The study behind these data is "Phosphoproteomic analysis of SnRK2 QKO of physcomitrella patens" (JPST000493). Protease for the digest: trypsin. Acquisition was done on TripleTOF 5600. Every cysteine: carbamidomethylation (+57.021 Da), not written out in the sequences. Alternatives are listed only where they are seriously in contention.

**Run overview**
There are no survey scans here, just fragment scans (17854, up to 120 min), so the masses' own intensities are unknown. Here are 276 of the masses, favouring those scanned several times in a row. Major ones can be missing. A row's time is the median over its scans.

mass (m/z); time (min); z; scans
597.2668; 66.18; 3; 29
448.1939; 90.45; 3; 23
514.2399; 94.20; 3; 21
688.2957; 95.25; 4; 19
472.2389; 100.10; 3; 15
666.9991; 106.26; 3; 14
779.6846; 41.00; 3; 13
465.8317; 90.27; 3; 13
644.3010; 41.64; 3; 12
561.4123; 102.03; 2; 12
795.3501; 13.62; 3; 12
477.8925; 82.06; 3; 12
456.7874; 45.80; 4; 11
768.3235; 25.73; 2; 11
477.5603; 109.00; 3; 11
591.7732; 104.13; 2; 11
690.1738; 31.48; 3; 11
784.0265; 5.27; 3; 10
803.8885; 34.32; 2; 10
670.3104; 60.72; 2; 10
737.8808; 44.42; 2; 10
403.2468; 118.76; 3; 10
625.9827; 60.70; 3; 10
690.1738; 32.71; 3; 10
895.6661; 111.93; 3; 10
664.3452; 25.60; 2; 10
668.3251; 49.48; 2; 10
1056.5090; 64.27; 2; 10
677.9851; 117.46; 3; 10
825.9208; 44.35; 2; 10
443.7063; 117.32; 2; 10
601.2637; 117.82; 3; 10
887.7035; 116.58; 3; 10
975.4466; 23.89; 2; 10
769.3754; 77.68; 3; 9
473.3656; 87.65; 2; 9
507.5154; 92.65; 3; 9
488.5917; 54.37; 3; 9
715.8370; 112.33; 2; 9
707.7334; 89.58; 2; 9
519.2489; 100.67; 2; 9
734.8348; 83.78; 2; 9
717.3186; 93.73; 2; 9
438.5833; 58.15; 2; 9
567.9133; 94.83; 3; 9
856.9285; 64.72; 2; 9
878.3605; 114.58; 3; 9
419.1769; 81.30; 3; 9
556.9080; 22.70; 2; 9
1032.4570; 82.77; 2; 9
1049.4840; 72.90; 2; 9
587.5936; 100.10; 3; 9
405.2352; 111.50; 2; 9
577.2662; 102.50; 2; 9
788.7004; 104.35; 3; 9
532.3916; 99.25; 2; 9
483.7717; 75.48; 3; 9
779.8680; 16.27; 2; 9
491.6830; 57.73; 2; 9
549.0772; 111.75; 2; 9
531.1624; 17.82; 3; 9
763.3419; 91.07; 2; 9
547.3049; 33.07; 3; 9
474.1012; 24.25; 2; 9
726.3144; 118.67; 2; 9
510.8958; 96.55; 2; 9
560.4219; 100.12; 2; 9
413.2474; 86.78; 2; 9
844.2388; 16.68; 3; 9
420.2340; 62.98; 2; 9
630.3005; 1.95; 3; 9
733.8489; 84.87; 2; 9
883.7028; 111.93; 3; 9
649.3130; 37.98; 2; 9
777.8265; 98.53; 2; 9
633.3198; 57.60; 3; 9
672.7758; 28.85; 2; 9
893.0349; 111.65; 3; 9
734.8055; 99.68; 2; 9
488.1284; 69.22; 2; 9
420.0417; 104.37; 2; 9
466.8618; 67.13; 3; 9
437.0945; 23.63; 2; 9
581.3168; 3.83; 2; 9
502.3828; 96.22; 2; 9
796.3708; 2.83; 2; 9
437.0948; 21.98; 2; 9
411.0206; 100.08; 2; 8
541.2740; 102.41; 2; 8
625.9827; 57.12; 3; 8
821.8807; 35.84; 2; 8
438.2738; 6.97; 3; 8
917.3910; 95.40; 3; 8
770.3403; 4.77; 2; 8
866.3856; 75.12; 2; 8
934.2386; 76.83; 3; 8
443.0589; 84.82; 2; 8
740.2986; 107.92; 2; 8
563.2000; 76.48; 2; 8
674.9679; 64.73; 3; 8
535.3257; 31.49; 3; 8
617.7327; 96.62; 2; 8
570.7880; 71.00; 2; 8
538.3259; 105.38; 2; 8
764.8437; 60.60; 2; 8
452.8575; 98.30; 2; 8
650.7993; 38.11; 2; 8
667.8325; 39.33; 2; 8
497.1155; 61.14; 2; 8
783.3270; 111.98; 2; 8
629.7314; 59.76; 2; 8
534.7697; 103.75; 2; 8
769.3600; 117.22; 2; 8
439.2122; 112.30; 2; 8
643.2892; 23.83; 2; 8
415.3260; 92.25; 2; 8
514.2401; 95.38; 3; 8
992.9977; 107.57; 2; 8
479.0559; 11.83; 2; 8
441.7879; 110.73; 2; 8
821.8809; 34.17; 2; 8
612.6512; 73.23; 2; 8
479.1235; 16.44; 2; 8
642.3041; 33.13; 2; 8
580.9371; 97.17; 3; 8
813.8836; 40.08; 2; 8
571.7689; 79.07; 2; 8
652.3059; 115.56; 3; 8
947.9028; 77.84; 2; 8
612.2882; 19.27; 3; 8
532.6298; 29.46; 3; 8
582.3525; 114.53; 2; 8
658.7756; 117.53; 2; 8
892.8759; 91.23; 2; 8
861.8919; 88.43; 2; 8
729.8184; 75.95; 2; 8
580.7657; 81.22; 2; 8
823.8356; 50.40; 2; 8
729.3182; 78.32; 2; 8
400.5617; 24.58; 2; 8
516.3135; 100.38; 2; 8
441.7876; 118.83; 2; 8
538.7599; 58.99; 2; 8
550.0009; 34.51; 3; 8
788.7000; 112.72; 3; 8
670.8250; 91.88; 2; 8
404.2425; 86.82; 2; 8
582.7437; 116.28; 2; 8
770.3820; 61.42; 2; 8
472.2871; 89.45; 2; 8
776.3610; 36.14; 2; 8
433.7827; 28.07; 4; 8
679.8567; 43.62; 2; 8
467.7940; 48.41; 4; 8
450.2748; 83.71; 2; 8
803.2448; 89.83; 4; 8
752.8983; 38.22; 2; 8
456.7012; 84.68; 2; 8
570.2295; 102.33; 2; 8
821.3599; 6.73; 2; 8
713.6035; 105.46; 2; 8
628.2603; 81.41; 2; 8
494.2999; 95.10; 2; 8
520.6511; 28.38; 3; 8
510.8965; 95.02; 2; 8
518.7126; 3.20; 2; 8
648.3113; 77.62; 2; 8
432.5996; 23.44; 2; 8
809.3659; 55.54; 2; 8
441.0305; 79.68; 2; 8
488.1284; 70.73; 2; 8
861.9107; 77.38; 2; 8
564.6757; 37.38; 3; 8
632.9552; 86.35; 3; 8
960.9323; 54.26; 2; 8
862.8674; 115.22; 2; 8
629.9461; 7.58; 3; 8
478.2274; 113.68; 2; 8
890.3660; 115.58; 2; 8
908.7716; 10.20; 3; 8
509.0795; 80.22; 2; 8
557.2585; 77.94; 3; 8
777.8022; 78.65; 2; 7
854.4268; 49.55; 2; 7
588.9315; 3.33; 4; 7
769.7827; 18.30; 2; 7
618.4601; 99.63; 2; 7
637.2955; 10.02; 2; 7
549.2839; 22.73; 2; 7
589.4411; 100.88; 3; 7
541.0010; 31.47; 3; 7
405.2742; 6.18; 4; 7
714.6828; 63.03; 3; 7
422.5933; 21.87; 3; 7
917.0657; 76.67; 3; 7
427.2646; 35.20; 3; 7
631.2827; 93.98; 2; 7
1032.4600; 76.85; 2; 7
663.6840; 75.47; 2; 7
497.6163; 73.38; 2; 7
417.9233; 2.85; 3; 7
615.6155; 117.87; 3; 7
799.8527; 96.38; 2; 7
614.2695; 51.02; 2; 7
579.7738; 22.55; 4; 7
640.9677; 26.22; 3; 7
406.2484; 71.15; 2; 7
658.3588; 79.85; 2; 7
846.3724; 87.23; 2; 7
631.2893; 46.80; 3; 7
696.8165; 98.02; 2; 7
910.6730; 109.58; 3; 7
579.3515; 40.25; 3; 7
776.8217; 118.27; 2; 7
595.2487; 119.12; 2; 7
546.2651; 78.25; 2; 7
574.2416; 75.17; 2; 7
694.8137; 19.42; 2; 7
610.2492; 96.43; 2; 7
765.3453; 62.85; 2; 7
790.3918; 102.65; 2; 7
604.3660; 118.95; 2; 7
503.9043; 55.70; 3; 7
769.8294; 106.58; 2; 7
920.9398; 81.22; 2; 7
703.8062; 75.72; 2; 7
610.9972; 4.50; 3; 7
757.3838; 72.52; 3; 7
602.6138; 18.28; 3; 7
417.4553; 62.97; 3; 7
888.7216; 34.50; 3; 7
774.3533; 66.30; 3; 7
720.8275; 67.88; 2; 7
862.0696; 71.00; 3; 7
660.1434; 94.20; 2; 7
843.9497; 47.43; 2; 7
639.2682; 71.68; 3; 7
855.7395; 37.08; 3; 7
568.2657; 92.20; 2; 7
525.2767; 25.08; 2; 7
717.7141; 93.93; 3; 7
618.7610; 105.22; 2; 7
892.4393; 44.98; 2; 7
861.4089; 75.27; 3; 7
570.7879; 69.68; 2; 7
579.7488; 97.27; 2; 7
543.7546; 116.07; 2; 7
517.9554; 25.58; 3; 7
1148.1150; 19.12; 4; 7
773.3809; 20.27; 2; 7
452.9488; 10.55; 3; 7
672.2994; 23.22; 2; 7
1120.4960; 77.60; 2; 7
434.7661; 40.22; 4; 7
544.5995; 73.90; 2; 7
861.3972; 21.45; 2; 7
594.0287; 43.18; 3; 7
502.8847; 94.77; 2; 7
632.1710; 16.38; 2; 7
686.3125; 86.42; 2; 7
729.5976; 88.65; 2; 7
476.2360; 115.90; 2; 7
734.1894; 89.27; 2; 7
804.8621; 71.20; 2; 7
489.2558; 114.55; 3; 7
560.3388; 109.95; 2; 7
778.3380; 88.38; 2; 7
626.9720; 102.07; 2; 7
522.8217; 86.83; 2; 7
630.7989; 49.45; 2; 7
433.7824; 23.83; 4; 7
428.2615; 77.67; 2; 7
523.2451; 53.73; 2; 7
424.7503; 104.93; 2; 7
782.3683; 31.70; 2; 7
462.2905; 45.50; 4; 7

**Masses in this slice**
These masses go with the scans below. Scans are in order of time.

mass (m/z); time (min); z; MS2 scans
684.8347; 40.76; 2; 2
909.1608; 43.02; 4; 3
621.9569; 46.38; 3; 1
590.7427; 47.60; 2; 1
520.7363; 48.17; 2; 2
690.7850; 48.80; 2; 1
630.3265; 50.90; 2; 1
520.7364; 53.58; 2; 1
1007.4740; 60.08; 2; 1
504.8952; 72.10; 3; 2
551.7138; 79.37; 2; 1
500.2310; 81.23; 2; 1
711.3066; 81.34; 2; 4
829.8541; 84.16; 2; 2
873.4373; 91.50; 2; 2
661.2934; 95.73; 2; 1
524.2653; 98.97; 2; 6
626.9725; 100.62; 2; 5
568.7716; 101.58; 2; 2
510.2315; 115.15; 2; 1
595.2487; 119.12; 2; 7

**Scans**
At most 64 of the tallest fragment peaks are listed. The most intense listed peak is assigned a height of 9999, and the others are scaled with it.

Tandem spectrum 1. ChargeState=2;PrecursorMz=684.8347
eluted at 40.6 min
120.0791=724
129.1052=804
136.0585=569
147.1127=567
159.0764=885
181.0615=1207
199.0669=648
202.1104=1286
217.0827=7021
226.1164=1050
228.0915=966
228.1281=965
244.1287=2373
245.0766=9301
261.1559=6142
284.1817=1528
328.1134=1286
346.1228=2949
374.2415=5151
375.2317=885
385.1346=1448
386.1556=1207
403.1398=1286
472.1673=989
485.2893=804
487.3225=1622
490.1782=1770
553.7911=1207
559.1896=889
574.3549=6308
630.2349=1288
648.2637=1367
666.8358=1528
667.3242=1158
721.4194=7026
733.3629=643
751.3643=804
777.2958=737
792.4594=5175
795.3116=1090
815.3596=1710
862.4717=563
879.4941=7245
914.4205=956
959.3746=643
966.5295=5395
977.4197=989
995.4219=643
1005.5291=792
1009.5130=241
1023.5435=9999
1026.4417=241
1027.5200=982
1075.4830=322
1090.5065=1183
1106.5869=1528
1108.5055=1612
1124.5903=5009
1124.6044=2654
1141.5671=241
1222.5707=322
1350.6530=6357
Sequence: DETGSSAFSLINK 0.99
Ions assigned: 120.0791 imm F, 147.1127 y1, 159.0764 int. TG, 217.0827 a2, 244.1287 y2-17, 245.0766 b2, 261.1559 y2, 328.1134 b3-18, 346.1228 b3, 374.2415 y3, 385.1346 b4-18, 403.1398 b4, 472.1673 b5-18, 487.3225 y4, 490.1782 b5, 553.7911 y11-18^2, 559.1896 b6-18, 574.3549 y5, 630.2349 b7-18, 721.4194 y6, 777.2958 b8-18, 792.4594 y7, 795.3116 b8, 862.4717 y8-17, 879.4941 y8, 966.5295 y9, 977.4197 b10-18, 995.4219 b10, 1005.5291 y10-18, 1023.5435 y10, 1090.5065 b11-18, 1106.5869 y11-18, 1108.5055 b11, 1124.5903 y11, 1222.5707 b12

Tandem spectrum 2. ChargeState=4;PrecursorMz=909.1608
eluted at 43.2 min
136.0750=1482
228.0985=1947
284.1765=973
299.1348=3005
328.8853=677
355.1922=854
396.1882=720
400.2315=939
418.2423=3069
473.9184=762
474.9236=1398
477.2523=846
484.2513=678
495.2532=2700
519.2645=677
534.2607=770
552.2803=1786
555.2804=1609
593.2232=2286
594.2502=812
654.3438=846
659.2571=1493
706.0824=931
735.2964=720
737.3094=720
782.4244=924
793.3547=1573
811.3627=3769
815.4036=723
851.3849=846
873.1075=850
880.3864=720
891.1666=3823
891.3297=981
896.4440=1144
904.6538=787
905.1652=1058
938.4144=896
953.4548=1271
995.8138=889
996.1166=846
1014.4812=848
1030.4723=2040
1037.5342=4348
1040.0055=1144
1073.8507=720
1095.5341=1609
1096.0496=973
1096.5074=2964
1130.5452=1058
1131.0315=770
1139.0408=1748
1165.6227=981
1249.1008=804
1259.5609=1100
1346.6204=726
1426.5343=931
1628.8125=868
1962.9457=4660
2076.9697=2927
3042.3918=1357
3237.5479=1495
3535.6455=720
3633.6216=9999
Sequence: TGS[Phospho]APVGPDSSTGYSLNGNYNSDFKPSAGAVAEAHK 0.55 or T[Phospho]GSAPVGPDSSTGYSLNGNYNSDFKPSAGAVAEAHK 0.35
Ions assigned (top candidate): 136.0750 imm Y, 228.0985 b3-98, 284.1765 y2, 299.1348 b4-98, 396.1882 b5-98, 484.2513 y4, 495.2532 b6-98, 519.2645 y11^2, 552.2803 b7-98, 555.2804 y5, 593.2232 b6, 782.4244 y8, 851.3849 b10-98, 896.4440 y17^2, 904.6538 precursor-18^4, 938.4144 b11-98, 953.4548 y18^2, 1014.4812 y30^3, 1030.4723 y20-17^2, 1037.5342 y11, 1095.5341 y21^2, 1096.5074 b13-98, 1130.5452 y22-17^2, 1139.0408 y22^2, 1165.6227 y12, 1249.1008 y24^2, 1259.5609 b14-98, 1426.5343 b15-18, 1628.8125 y16, 1962.9457 y19, 2076.9697 y20, 3237.5479 y32, 3633.6216 precursor

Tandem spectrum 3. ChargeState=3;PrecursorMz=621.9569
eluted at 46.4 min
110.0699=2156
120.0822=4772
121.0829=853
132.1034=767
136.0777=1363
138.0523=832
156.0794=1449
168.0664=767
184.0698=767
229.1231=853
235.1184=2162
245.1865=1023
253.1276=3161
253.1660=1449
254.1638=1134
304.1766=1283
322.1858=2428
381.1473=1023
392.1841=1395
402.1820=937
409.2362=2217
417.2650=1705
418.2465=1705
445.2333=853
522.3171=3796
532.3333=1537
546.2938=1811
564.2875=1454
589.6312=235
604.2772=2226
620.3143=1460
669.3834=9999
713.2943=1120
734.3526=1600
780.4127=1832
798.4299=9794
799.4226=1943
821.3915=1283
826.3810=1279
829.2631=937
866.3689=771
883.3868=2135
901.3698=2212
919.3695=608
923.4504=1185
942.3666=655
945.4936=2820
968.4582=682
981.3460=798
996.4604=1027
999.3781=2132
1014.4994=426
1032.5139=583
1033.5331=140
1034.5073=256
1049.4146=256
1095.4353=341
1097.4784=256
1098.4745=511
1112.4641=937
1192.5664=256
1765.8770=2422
Sequence: LAHS[Phospho]ASANSFEFLRPH 0.50 or LAHSAS[Phospho]ANSFEFLRPH 0.50
Ions assigned (top candidate): 110.0699 imm H, 120.0822 imm F, 156.0794 y1, 235.1184 y2-18, 253.1276 y2, 254.1638 int. RP, 304.1766 b3-18, 322.1858 b3, 409.2362 y3, 417.2650 int. FLR, 522.3171 y4, 620.3143 b7-98, 669.3834 y5, 734.3526 b8-98, 780.4127 y6-18, 798.4299 y6, 821.3915 b9-98, 901.3698 b9-18, 919.3695 b9, 945.4936 y7, 968.4582 b10-98, 1014.4994 y8-18, 1032.5139 y8, 1049.4146 b10-17

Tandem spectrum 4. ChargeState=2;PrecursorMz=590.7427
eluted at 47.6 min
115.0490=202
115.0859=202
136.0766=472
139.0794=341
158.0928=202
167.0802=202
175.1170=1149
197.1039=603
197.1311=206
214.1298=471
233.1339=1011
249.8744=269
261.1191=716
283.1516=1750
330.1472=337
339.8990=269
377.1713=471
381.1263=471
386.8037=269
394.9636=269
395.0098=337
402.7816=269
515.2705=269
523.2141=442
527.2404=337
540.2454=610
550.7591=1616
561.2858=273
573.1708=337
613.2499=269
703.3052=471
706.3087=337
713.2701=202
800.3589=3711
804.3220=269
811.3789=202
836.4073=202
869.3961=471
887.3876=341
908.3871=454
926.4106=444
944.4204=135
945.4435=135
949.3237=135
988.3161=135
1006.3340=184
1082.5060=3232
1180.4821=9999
Sequence: GRS[Phospho]PYYSDR 0.99
Ions assigned: 136.0766 imm Y, 158.0928 y1-17, 175.1170 y1, 197.1039 b2-17, 214.1298 b2, 283.1516 b3-98, 377.1713 y3, 381.1263 b3, 523.2141 y4-17, 540.2454 y4, 703.3052 y5, 800.3589 y6, 804.3220 b6, 869.3961 y7-98, 908.3871 b8-98, 1180.4821 precursor

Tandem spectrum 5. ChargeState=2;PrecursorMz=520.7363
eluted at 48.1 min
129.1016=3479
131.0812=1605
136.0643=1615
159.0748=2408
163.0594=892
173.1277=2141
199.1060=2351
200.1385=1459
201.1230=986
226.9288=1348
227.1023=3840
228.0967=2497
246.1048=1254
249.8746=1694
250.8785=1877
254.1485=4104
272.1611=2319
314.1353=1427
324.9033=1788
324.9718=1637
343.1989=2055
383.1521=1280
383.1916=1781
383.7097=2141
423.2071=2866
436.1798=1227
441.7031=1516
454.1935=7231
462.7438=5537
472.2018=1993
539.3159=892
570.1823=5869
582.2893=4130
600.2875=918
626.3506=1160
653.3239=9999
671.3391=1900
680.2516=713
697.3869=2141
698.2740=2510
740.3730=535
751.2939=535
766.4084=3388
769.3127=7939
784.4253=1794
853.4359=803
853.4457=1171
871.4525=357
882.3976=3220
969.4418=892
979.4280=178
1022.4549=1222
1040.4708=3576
Sequence: ASIAKPES[Phospho]SA 0.85 or ASIAKPESS[Phospho]A 0.15
Ions assigned (top candidate): 131.0812 a2, 159.0748 b2, 173.1277 int. SI-28, 199.1060 int. PE-28, 200.1385 int. AK, 201.1230 int. SI, 227.1023 int. PE, 246.1048 y3-98, 254.1485 b3-18, 272.1611 b3, 343.1989 b4, 383.7097 b8-98^2, 441.7031 y8^2, 472.2018 y5-98, 570.1823 y5, 671.3391 y7-98, 697.3869 b7, 698.2740 y6, 751.2939 y7-18, 766.4084 b8-98, 769.3127 y7, 784.4253 y8-98, 853.4457 b9-98, 871.4525 y9-98, 882.3976 y8, 969.4418 y9, 1040.4708 precursor

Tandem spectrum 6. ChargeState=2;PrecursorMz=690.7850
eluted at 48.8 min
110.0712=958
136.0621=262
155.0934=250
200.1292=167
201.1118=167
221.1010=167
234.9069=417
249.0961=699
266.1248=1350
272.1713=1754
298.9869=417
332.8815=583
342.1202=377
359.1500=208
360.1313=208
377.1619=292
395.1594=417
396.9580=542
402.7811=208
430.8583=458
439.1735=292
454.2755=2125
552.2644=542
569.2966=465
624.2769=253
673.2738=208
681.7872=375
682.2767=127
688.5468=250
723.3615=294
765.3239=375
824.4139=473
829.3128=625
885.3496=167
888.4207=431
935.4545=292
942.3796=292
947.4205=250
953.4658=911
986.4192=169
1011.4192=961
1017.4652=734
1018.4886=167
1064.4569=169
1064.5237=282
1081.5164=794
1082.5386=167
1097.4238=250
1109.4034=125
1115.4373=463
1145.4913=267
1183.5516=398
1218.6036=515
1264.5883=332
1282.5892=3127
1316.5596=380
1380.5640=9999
Sequence: HQETAM[Oxidation]DIS[Phospho]PR 0.99
Ions assigned: 110.0712 imm H, 249.0961 b2-17, 266.1248 b2, 272.1713 y2, 377.1619 b3-18, 439.1735 y3, 454.2755 y4-98, 552.2644 y4, 569.2966 y5-98, 681.7872 precursor-18^2, 682.2767 precursor-17^2, 829.3128 b7, 885.3496 y7, 888.4207 y8-98, 986.4192 y8, 1011.4192 b9-98, 1017.4652 y9-98, 1097.4238 y9-18, 1109.4034 b9, 1115.4373 y9, 1380.5640 precursor

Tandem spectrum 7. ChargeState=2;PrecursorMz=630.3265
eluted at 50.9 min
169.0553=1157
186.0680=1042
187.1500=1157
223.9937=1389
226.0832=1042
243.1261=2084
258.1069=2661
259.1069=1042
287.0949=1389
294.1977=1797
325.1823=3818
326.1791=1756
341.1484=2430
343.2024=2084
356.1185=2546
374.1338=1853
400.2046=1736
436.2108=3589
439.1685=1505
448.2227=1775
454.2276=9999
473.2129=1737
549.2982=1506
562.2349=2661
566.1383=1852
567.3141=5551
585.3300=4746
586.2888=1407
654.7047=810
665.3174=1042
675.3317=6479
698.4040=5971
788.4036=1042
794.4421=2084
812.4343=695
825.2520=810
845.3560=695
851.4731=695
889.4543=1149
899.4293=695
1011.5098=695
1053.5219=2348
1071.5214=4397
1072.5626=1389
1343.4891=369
Sequence: EGAITIIGGGDSVA 0.90
Ions assigned: 258.1069 b3, 287.0949 int. GGGD, 454.2276 b5-18, 562.2349 y7, 567.3141 b6-18, 585.3300 b6, 675.3317 y8, 698.4040 b7, 788.4036 y9, 794.4421 b9-18, 812.4343 b9, 851.4731 b10-18, 889.4543 y10, 1053.5219 b12-18, 1071.5214 b12

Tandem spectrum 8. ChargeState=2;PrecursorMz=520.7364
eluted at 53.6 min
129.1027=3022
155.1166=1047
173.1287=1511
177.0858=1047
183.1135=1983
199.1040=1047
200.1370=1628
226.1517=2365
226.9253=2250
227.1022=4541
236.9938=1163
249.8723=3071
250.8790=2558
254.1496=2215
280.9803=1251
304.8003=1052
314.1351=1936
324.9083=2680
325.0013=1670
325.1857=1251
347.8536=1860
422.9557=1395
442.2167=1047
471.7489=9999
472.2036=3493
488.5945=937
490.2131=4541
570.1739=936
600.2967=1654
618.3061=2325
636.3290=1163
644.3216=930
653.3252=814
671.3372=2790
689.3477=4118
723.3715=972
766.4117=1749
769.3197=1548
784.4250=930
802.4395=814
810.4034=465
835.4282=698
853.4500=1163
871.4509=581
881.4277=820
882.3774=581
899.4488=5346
Sequence: AS[Phospho]IAKPESSA 0.98
Ions assigned: 177.0858 y2, 200.1370 int. AK, 227.1022 int. PE, 254.1496 b3-98, 314.1351 int. PES, 325.1857 b4-98, 471.7489 precursor-98^2, 472.2036 y5-18, 490.2131 y5, 600.2967 y6-18, 618.3061 y6, 671.3372 y7-18, 689.3477 y7, 766.4117 b8-98, 784.4250 y8-18, 802.4395 y8, 853.4500 b9-98, 871.4509 y9-98

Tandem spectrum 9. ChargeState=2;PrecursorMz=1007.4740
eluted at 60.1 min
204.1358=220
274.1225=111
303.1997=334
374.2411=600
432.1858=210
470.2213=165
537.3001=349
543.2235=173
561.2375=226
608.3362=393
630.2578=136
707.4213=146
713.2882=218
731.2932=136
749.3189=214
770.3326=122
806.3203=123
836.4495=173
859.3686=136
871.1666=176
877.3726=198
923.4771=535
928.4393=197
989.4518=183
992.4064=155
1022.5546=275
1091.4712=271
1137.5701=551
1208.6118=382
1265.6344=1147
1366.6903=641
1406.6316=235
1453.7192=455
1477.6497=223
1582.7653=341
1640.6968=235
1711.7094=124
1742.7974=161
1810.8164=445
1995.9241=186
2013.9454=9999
Sequence: SALCESTGADVSEVAYAVGK 0.99
Ions assigned: 204.1358 y2, 274.1225 int. LC, 303.1997 y3, 374.2411 y4, 432.1858 b4, 537.3001 y5, 543.2235 b5-18, 561.2375 b5, 608.3362 y6, 630.2578 b6-18, 707.4213 y7, 731.2932 b7-18, 749.3189 b7, 806.3203 b8, 836.4495 y8, 859.3686 b9-18, 877.3726 b9, 923.4771 y9, 928.4393 y18^2, 992.4064 b10, 1022.5546 y10, 1091.4712 b11, 1137.5701 y11, 1208.6118 y12, 1265.6344 y13, 1366.6903 y14, 1406.6316 b14, 1453.7192 y15, 1477.6497 b15, 1582.7653 y16, 1640.6968 b16, 1742.7974 y17, 1810.8164 b18, 2013.9454 precursor

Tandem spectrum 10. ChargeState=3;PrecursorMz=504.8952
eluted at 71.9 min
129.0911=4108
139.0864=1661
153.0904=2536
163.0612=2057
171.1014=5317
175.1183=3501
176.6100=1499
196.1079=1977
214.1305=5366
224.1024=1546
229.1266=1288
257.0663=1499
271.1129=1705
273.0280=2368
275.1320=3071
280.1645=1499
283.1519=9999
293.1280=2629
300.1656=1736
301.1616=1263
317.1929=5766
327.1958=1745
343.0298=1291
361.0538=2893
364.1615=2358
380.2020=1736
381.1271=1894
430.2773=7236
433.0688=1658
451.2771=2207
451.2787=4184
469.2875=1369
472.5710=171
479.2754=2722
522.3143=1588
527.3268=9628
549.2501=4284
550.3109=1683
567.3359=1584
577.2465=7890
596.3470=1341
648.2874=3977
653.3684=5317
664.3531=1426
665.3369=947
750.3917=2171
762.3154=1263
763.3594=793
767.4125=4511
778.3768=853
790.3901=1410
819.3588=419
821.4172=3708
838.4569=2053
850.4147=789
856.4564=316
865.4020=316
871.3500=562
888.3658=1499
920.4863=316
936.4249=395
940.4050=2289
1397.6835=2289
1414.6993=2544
Sequence: RGS[Phospho]PVANGS[Phospho]PIAAR 0.99
Ions assigned: 175.1183 y1, 214.1305 b2, 229.1266 y2-17, 283.1519 b3-98, 300.1656 y3-17, 317.1929 y3, 327.1958 y7-98^2, 380.2020 b4-98, 381.1271 b3, 430.2773 y4, 479.2754 b5-98, 527.3268 y5, 549.2501 a5, 550.3109 b6-98, 577.2465 b5, 596.3470 y6-98, 648.2874 b6, 653.3684 y7-98, 664.3531 b7-98, 762.3154 b7, 767.4125 y8-98, 819.3588 b8, 838.4569 y9-98, 865.4020 y8, 888.3658 b9-98, 936.4249 y9

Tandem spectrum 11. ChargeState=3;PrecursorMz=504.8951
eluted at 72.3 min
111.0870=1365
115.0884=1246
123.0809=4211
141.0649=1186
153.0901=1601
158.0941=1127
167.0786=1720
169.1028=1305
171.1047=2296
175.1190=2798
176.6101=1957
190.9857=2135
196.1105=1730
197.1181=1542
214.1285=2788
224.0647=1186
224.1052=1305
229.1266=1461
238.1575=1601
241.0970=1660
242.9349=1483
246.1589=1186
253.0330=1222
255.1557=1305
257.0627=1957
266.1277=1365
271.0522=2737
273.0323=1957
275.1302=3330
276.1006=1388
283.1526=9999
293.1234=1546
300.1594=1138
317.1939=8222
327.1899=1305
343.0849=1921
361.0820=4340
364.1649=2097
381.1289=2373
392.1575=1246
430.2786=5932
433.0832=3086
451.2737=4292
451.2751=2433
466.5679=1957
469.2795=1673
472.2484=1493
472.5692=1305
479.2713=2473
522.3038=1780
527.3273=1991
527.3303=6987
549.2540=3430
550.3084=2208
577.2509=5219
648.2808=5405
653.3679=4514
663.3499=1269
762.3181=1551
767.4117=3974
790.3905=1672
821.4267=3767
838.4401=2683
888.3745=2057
Same precursor as scan 10 and at about the same time. Recurring here: scan 10's b2, b3, b5, b6, y1, y3, y4 and y5.
Sequence: RGS[Phospho]PVANGS[Phospho]PIAAR 0.99
Ions assigned: 158.0941 y1-17, 175.1190 y1, 214.1285 b2, 229.1266 y2-17, 246.1589 y2, 283.1526 b3-98, 317.1939 y3, 327.1899 y7-98^2, 381.1289 b3, 430.2786 y4, 479.2713 b5-98, 527.3303 y5, 549.2540 a5, 550.3084 b6-98, 577.2509 b5, 648.2808 b6, 653.3679 y7-98, 767.4117 y8-98, 888.3745 b9-98

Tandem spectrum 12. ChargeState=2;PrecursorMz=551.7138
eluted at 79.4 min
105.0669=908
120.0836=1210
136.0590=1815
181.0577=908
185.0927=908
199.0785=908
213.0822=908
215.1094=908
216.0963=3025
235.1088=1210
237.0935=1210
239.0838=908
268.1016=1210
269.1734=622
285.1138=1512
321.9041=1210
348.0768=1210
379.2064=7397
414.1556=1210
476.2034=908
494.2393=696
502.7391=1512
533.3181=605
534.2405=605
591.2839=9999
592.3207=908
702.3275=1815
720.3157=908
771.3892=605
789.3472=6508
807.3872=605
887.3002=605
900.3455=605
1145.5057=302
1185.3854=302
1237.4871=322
Sequence: SQS[Phospho]EPDFGR 0.99
Ions assigned: 120.0836 imm F, 216.0963 b2, 285.1138 b3-98, 379.2064 y3, 414.1556 b4-98, 494.2393 y4, 591.2839 y5, 702.3275 y6-18, 789.3472 y7-98

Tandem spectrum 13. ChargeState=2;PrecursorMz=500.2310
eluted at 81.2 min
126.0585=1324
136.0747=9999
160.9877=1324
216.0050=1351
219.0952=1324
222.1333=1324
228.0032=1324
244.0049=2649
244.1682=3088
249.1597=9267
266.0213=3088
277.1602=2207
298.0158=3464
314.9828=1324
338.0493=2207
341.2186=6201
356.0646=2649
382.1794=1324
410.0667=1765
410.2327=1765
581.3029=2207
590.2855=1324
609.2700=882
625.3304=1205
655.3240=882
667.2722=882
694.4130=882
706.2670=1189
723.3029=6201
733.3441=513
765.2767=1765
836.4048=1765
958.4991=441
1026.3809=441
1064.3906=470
Sequence: YLNTS[Phospho]PPK 0.85 or YLNT[Phospho]SPPK 0.15
Ions assigned (top candidate): 136.0747 imm Y, 244.1682 y2, 249.1597 a2, 277.1602 b2, 341.2186 y3, 410.2327 y4-98, 609.2700 y5, 625.3304 y6-98, 706.2670 y6-17, 723.3029 y6, 836.4048 y7

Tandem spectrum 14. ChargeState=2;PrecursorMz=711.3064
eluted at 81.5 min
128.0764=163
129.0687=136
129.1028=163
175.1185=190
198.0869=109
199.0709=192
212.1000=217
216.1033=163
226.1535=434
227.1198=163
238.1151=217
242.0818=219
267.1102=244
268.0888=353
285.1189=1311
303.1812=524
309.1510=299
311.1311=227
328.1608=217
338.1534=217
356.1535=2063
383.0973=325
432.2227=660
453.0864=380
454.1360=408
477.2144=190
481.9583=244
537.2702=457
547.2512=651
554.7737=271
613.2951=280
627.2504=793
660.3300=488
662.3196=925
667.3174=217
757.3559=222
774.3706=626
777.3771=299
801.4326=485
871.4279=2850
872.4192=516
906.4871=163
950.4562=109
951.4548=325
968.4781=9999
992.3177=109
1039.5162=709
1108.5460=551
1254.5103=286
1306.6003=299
Sequence: TNS[Phospho]APPNLDEQR 0.99
Ions assigned: 175.1185 y1, 198.0869 b2-18, 199.0709 b2-17, 285.1189 b3-98, 303.1812 y2, 356.1535 b4-98, 383.0973 b3, 432.2227 y3, 454.1360 b4, 537.2702 int. PPNLD, 547.2512 y4, 554.7737 y10-98^2, 660.3300 y5, 662.3196 precursor-98^2, 757.3559 y6-17, 774.3706 y6, 777.3771 b8-98, 871.4279 y7, 950.4562 y8-18, 951.4548 y8-17, 968.4781 y8, 1039.5162 y9, 1108.5460 y10-98

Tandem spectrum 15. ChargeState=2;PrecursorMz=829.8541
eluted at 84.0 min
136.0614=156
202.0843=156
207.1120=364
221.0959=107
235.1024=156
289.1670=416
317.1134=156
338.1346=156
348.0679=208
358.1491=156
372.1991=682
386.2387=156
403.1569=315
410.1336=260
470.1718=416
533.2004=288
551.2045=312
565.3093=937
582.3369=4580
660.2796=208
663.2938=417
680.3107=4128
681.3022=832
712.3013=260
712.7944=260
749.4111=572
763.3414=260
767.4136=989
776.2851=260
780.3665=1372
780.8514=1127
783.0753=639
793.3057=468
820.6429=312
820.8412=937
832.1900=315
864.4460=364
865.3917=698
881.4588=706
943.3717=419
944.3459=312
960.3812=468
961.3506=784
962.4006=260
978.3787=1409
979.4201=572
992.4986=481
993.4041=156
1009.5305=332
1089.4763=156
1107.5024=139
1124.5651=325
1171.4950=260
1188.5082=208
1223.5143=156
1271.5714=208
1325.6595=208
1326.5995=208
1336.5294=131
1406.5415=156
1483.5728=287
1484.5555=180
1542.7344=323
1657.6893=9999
Sequence: none found

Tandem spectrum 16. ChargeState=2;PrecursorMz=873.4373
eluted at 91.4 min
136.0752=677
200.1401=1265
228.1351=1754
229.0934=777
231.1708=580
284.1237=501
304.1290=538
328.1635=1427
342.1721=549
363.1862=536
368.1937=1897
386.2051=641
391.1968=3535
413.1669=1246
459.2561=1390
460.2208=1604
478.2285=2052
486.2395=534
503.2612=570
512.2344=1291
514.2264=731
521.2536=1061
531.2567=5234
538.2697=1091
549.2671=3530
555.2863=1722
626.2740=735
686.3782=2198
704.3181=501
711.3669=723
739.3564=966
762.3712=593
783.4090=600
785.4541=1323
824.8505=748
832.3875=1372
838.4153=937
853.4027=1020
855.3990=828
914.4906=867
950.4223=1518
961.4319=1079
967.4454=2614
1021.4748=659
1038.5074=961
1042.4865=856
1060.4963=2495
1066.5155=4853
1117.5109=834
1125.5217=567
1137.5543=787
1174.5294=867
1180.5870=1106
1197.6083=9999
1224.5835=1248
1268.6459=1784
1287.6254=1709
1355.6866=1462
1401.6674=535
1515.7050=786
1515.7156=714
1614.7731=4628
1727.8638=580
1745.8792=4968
Sequence: NLYSAPGEEVGGINNVL 0.99
Ions assigned: 136.0752 imm Y, 200.1401 a2, 228.1351 b2, 229.0934 int. NN, 231.1708 y2, 284.1237 int. PGE, 328.1635 int. NNV, 391.1968 b3, 413.1669 int. PGEE, 459.2561 y4, 460.2208 b4-18, 478.2285 b4, 512.2344 int. PGEEV, 531.2567 b5-18, 549.2671 b5, 686.3782 y7, 785.4541 y8, 832.3875 b8, 914.4906 y9, 961.4319 b9, 1042.4865 b10-18, 1060.4963 b10, 1117.5109 b11, 1174.5294 b12, 1180.5870 y12-17, 1197.6083 y12, 1268.6459 y13, 1287.6254 b13, 1355.6866 y14, 1401.6674 b14, 1515.7050 b15, 1614.7731 b16, 1745.8792 precursor

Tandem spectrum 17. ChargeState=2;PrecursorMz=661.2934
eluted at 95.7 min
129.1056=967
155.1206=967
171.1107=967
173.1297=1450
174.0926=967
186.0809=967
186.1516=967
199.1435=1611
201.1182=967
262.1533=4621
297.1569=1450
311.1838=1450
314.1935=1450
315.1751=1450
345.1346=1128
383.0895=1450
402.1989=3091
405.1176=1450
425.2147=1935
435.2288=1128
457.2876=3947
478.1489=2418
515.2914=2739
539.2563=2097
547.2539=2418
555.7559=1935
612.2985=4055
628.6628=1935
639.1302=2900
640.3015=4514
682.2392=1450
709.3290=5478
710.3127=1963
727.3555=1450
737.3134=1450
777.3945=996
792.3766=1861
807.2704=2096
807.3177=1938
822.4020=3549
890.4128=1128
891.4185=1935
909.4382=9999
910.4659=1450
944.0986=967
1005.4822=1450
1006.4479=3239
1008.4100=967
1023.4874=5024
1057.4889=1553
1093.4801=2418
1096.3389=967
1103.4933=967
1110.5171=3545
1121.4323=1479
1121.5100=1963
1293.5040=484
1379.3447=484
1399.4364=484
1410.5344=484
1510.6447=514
Sequence: LSNSLS[Phospho]TNYSR 0.98
Ions assigned: 173.1297 a2, 262.1533 y2, 297.1569 b3-18, 402.1989 b4, 425.2147 y3, 515.2914 b5, 539.2563 y4, 555.7559 y10-98^2, 612.2985 precursor-98^2, 640.3015 y5, 709.3290 y6-98, 807.3177 y6, 822.4020 y7-98, 909.4382 y8-98, 1023.4874 y9-98, 1110.5171 y10-98

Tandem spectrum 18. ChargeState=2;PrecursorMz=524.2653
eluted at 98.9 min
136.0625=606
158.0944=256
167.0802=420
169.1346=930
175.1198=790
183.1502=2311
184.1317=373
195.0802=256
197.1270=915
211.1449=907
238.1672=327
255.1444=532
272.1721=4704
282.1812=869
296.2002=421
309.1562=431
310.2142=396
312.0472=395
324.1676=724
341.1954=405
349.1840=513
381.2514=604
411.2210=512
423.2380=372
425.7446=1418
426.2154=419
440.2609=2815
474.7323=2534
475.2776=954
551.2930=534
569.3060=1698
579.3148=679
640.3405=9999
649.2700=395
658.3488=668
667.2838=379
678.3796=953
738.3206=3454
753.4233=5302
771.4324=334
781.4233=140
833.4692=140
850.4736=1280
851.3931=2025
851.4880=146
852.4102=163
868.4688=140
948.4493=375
Sequence: VPIAEVS[Phospho]PR 0.99
Ions assigned: 158.0944 y1-17, 169.1346 a2, 175.1198 y1, 183.1502 int. PI-28, 197.1270 b2, 211.1449 int. PI, 255.1444 y2-17, 272.1721 y2, 282.1812 int. PIA, 310.2142 b3, 341.1954 y3-98, 381.2514 b4, 425.7446 y8-98^2, 440.2609 y4-98, 474.7323 y8^2, 475.2776 precursor-98^2, 569.3060 y5-98, 640.3405 y6-98, 649.2700 y5-18, 667.2838 y5, 678.3796 b7-98, 738.3206 y6, 753.4233 y7-98, 850.4736 y8-98, 948.4493 y8

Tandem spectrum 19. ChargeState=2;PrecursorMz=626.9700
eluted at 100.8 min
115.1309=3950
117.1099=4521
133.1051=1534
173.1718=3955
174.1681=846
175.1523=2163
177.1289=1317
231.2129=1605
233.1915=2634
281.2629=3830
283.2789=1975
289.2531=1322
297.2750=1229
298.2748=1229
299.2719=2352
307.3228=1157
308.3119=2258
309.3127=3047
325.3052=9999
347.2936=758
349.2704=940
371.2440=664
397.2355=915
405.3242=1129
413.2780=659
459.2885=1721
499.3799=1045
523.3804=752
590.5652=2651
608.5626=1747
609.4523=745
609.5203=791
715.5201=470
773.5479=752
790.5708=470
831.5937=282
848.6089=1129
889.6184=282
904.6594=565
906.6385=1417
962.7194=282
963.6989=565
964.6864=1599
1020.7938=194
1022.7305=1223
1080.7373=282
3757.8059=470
Sequence: not identified

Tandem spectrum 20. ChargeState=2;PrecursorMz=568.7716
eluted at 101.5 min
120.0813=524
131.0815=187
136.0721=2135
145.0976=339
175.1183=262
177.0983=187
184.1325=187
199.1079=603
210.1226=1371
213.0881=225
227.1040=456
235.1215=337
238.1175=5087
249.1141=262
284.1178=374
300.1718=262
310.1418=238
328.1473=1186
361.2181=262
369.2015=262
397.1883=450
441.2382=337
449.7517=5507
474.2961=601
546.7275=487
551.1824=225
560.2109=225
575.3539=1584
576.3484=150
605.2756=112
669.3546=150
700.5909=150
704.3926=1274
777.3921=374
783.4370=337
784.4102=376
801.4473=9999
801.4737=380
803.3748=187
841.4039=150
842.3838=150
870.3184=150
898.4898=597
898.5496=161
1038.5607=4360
Sequence: S[Phospho]APPETLVSR 0.99
Ions assigned: 175.1183 y1, 199.1079 int. PE-28, 227.1040 int. PE, 238.1175 b3-98, 328.1473 int. PET, 361.2181 y3, 441.2382 y8-17^2, 449.7517 y8^2, 474.2961 y4, 575.3539 y5, 704.3926 y6, 783.4370 y7-18, 784.4102 y7-17, 801.4473 y7, 898.4898 y8

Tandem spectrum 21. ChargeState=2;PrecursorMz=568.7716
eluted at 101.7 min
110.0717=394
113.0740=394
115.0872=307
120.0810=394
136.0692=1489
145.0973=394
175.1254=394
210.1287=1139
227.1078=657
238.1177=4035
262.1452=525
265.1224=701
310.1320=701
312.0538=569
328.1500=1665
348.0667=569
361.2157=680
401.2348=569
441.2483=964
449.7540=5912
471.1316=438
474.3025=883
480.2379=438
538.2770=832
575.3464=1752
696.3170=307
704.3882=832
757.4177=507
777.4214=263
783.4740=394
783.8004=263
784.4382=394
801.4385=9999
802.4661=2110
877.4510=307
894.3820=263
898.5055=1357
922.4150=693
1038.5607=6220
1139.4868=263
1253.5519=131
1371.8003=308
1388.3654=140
Same precursor as scan 20 and at about the same time. The peaks in common include that scan's y3, y4, y5, y6, y7, y8 and y8^2.
Sequence: S[Phospho]APPETLVSR 0.99
Ions assigned: 238.1177 b3-98, 328.1500 int. PET, 361.2157 y3, 401.2348 y7^2, 441.2483 y8-17^2, 449.7540 y8^2, 474.3025 y4, 575.3464 y5, 704.3882 y6, 777.4214 b8-98, 801.4385 y7, 898.5055 y8

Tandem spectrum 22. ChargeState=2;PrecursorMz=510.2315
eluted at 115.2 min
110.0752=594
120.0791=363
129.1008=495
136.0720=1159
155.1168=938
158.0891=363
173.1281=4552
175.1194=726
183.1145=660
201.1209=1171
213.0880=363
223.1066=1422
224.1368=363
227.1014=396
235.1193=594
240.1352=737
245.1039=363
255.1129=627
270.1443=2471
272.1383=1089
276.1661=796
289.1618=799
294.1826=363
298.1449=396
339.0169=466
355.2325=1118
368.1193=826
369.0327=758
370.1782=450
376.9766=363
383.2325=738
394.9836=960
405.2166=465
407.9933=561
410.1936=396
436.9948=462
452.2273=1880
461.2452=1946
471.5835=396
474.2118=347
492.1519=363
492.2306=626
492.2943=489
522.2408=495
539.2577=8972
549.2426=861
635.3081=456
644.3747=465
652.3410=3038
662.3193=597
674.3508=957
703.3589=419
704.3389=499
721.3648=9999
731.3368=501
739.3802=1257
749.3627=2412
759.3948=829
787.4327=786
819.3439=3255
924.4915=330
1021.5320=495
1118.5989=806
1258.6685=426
Sequence: SLS[Phospho]ISYNR 0.95
Ions assigned: 173.1281 a2, 175.1194 y1, 183.1145 b2-18, 201.1209 b2, 270.1443 b3-98, 272.1383 y2-17, 289.1618 y2, 368.1193 b3, 383.2325 b4-98, 452.2273 y3, 461.2452 precursor-98^2, 522.2408 y4-17, 539.2577 y4, 635.3081 y5-17, 652.3410 y5, 721.3648 y6-98, 819.3439 y6

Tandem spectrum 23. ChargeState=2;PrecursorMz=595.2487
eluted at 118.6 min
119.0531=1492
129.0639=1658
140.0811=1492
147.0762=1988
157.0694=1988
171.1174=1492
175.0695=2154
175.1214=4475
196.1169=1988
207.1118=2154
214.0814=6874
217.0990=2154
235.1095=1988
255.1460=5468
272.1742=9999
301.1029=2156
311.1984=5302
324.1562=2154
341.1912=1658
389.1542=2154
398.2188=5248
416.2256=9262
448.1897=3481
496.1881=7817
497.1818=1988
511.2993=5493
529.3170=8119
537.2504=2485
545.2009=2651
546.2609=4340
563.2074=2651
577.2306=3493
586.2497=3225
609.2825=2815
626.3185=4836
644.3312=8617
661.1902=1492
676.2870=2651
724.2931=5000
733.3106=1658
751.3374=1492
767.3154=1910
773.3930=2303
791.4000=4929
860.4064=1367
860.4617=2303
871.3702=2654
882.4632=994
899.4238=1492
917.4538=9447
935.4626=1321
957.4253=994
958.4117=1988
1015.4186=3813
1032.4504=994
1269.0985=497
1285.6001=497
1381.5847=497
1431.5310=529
Sequence: SSGSFDLGS[Phospho]PR 0.99
Ions assigned: 147.0762 a2, 175.0695 b2, 175.1214 y1, 207.1118 int. SF-28, 214.0814 b3-18, 217.0990 int. SF-18, 235.1095 int. SF, 255.1460 y2-17, 272.1742 y2, 341.1912 y3-98, 398.2188 y4-98, 448.1897 b5-18, 496.1881 y4, 511.2993 y5-98, 546.2609 precursor-98^2, 563.2074 b6-18, 586.2497 precursor-18^2, 609.2825 y5, 626.3185 y6-98, 676.2870 b7-18, 724.2931 y6, 733.3106 b8-18, 751.3374 b8, 773.3930 y7-98, 871.3702 y7, 917.4538 y9-98, 958.4117 y8, 1015.4186 y9

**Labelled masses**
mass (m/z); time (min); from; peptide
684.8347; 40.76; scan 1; DETGSSAFSLINK
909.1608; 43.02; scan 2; TGS[Phospho]APVGPDSSTGYSLNGNYNSDFKPSAGAVAEAHK (site uncertain)
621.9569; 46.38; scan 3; LAHS[Phospho]ASANSFEFLRPH (site uncertain)
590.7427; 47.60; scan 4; GRS[Phospho]PYYSDR
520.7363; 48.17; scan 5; ASIAKPES[Phospho]SA (site uncertain)
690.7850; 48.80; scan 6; HQETAM[Oxidation]DIS[Phospho]PR
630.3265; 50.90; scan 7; EGAITIIGGGDSVA
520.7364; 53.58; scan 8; AS[Phospho]IAKPESSA
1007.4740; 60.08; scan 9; SALCESTGADVSEVAYAVGK
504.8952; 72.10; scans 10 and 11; RGS[Phospho]PVANGS[Phospho]PIAAR
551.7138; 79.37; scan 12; SQS[Phospho]EPDFGR
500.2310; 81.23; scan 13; YLNTS[Phospho]PPK (site uncertain)
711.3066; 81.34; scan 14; TNS[Phospho]APPNLDEQR
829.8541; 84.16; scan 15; no label
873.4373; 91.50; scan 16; NLYSAPGEEVGGINNVL
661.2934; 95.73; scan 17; LSNSLS[Phospho]TNYSR
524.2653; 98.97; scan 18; VPIAEVS[Phospho]PR
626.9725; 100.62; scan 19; no label
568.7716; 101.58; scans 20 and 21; S[Phospho]APPETLVSR
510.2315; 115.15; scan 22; SLS[Phospho]ISYNR
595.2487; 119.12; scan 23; SSGSFDLGS[Phospho]PR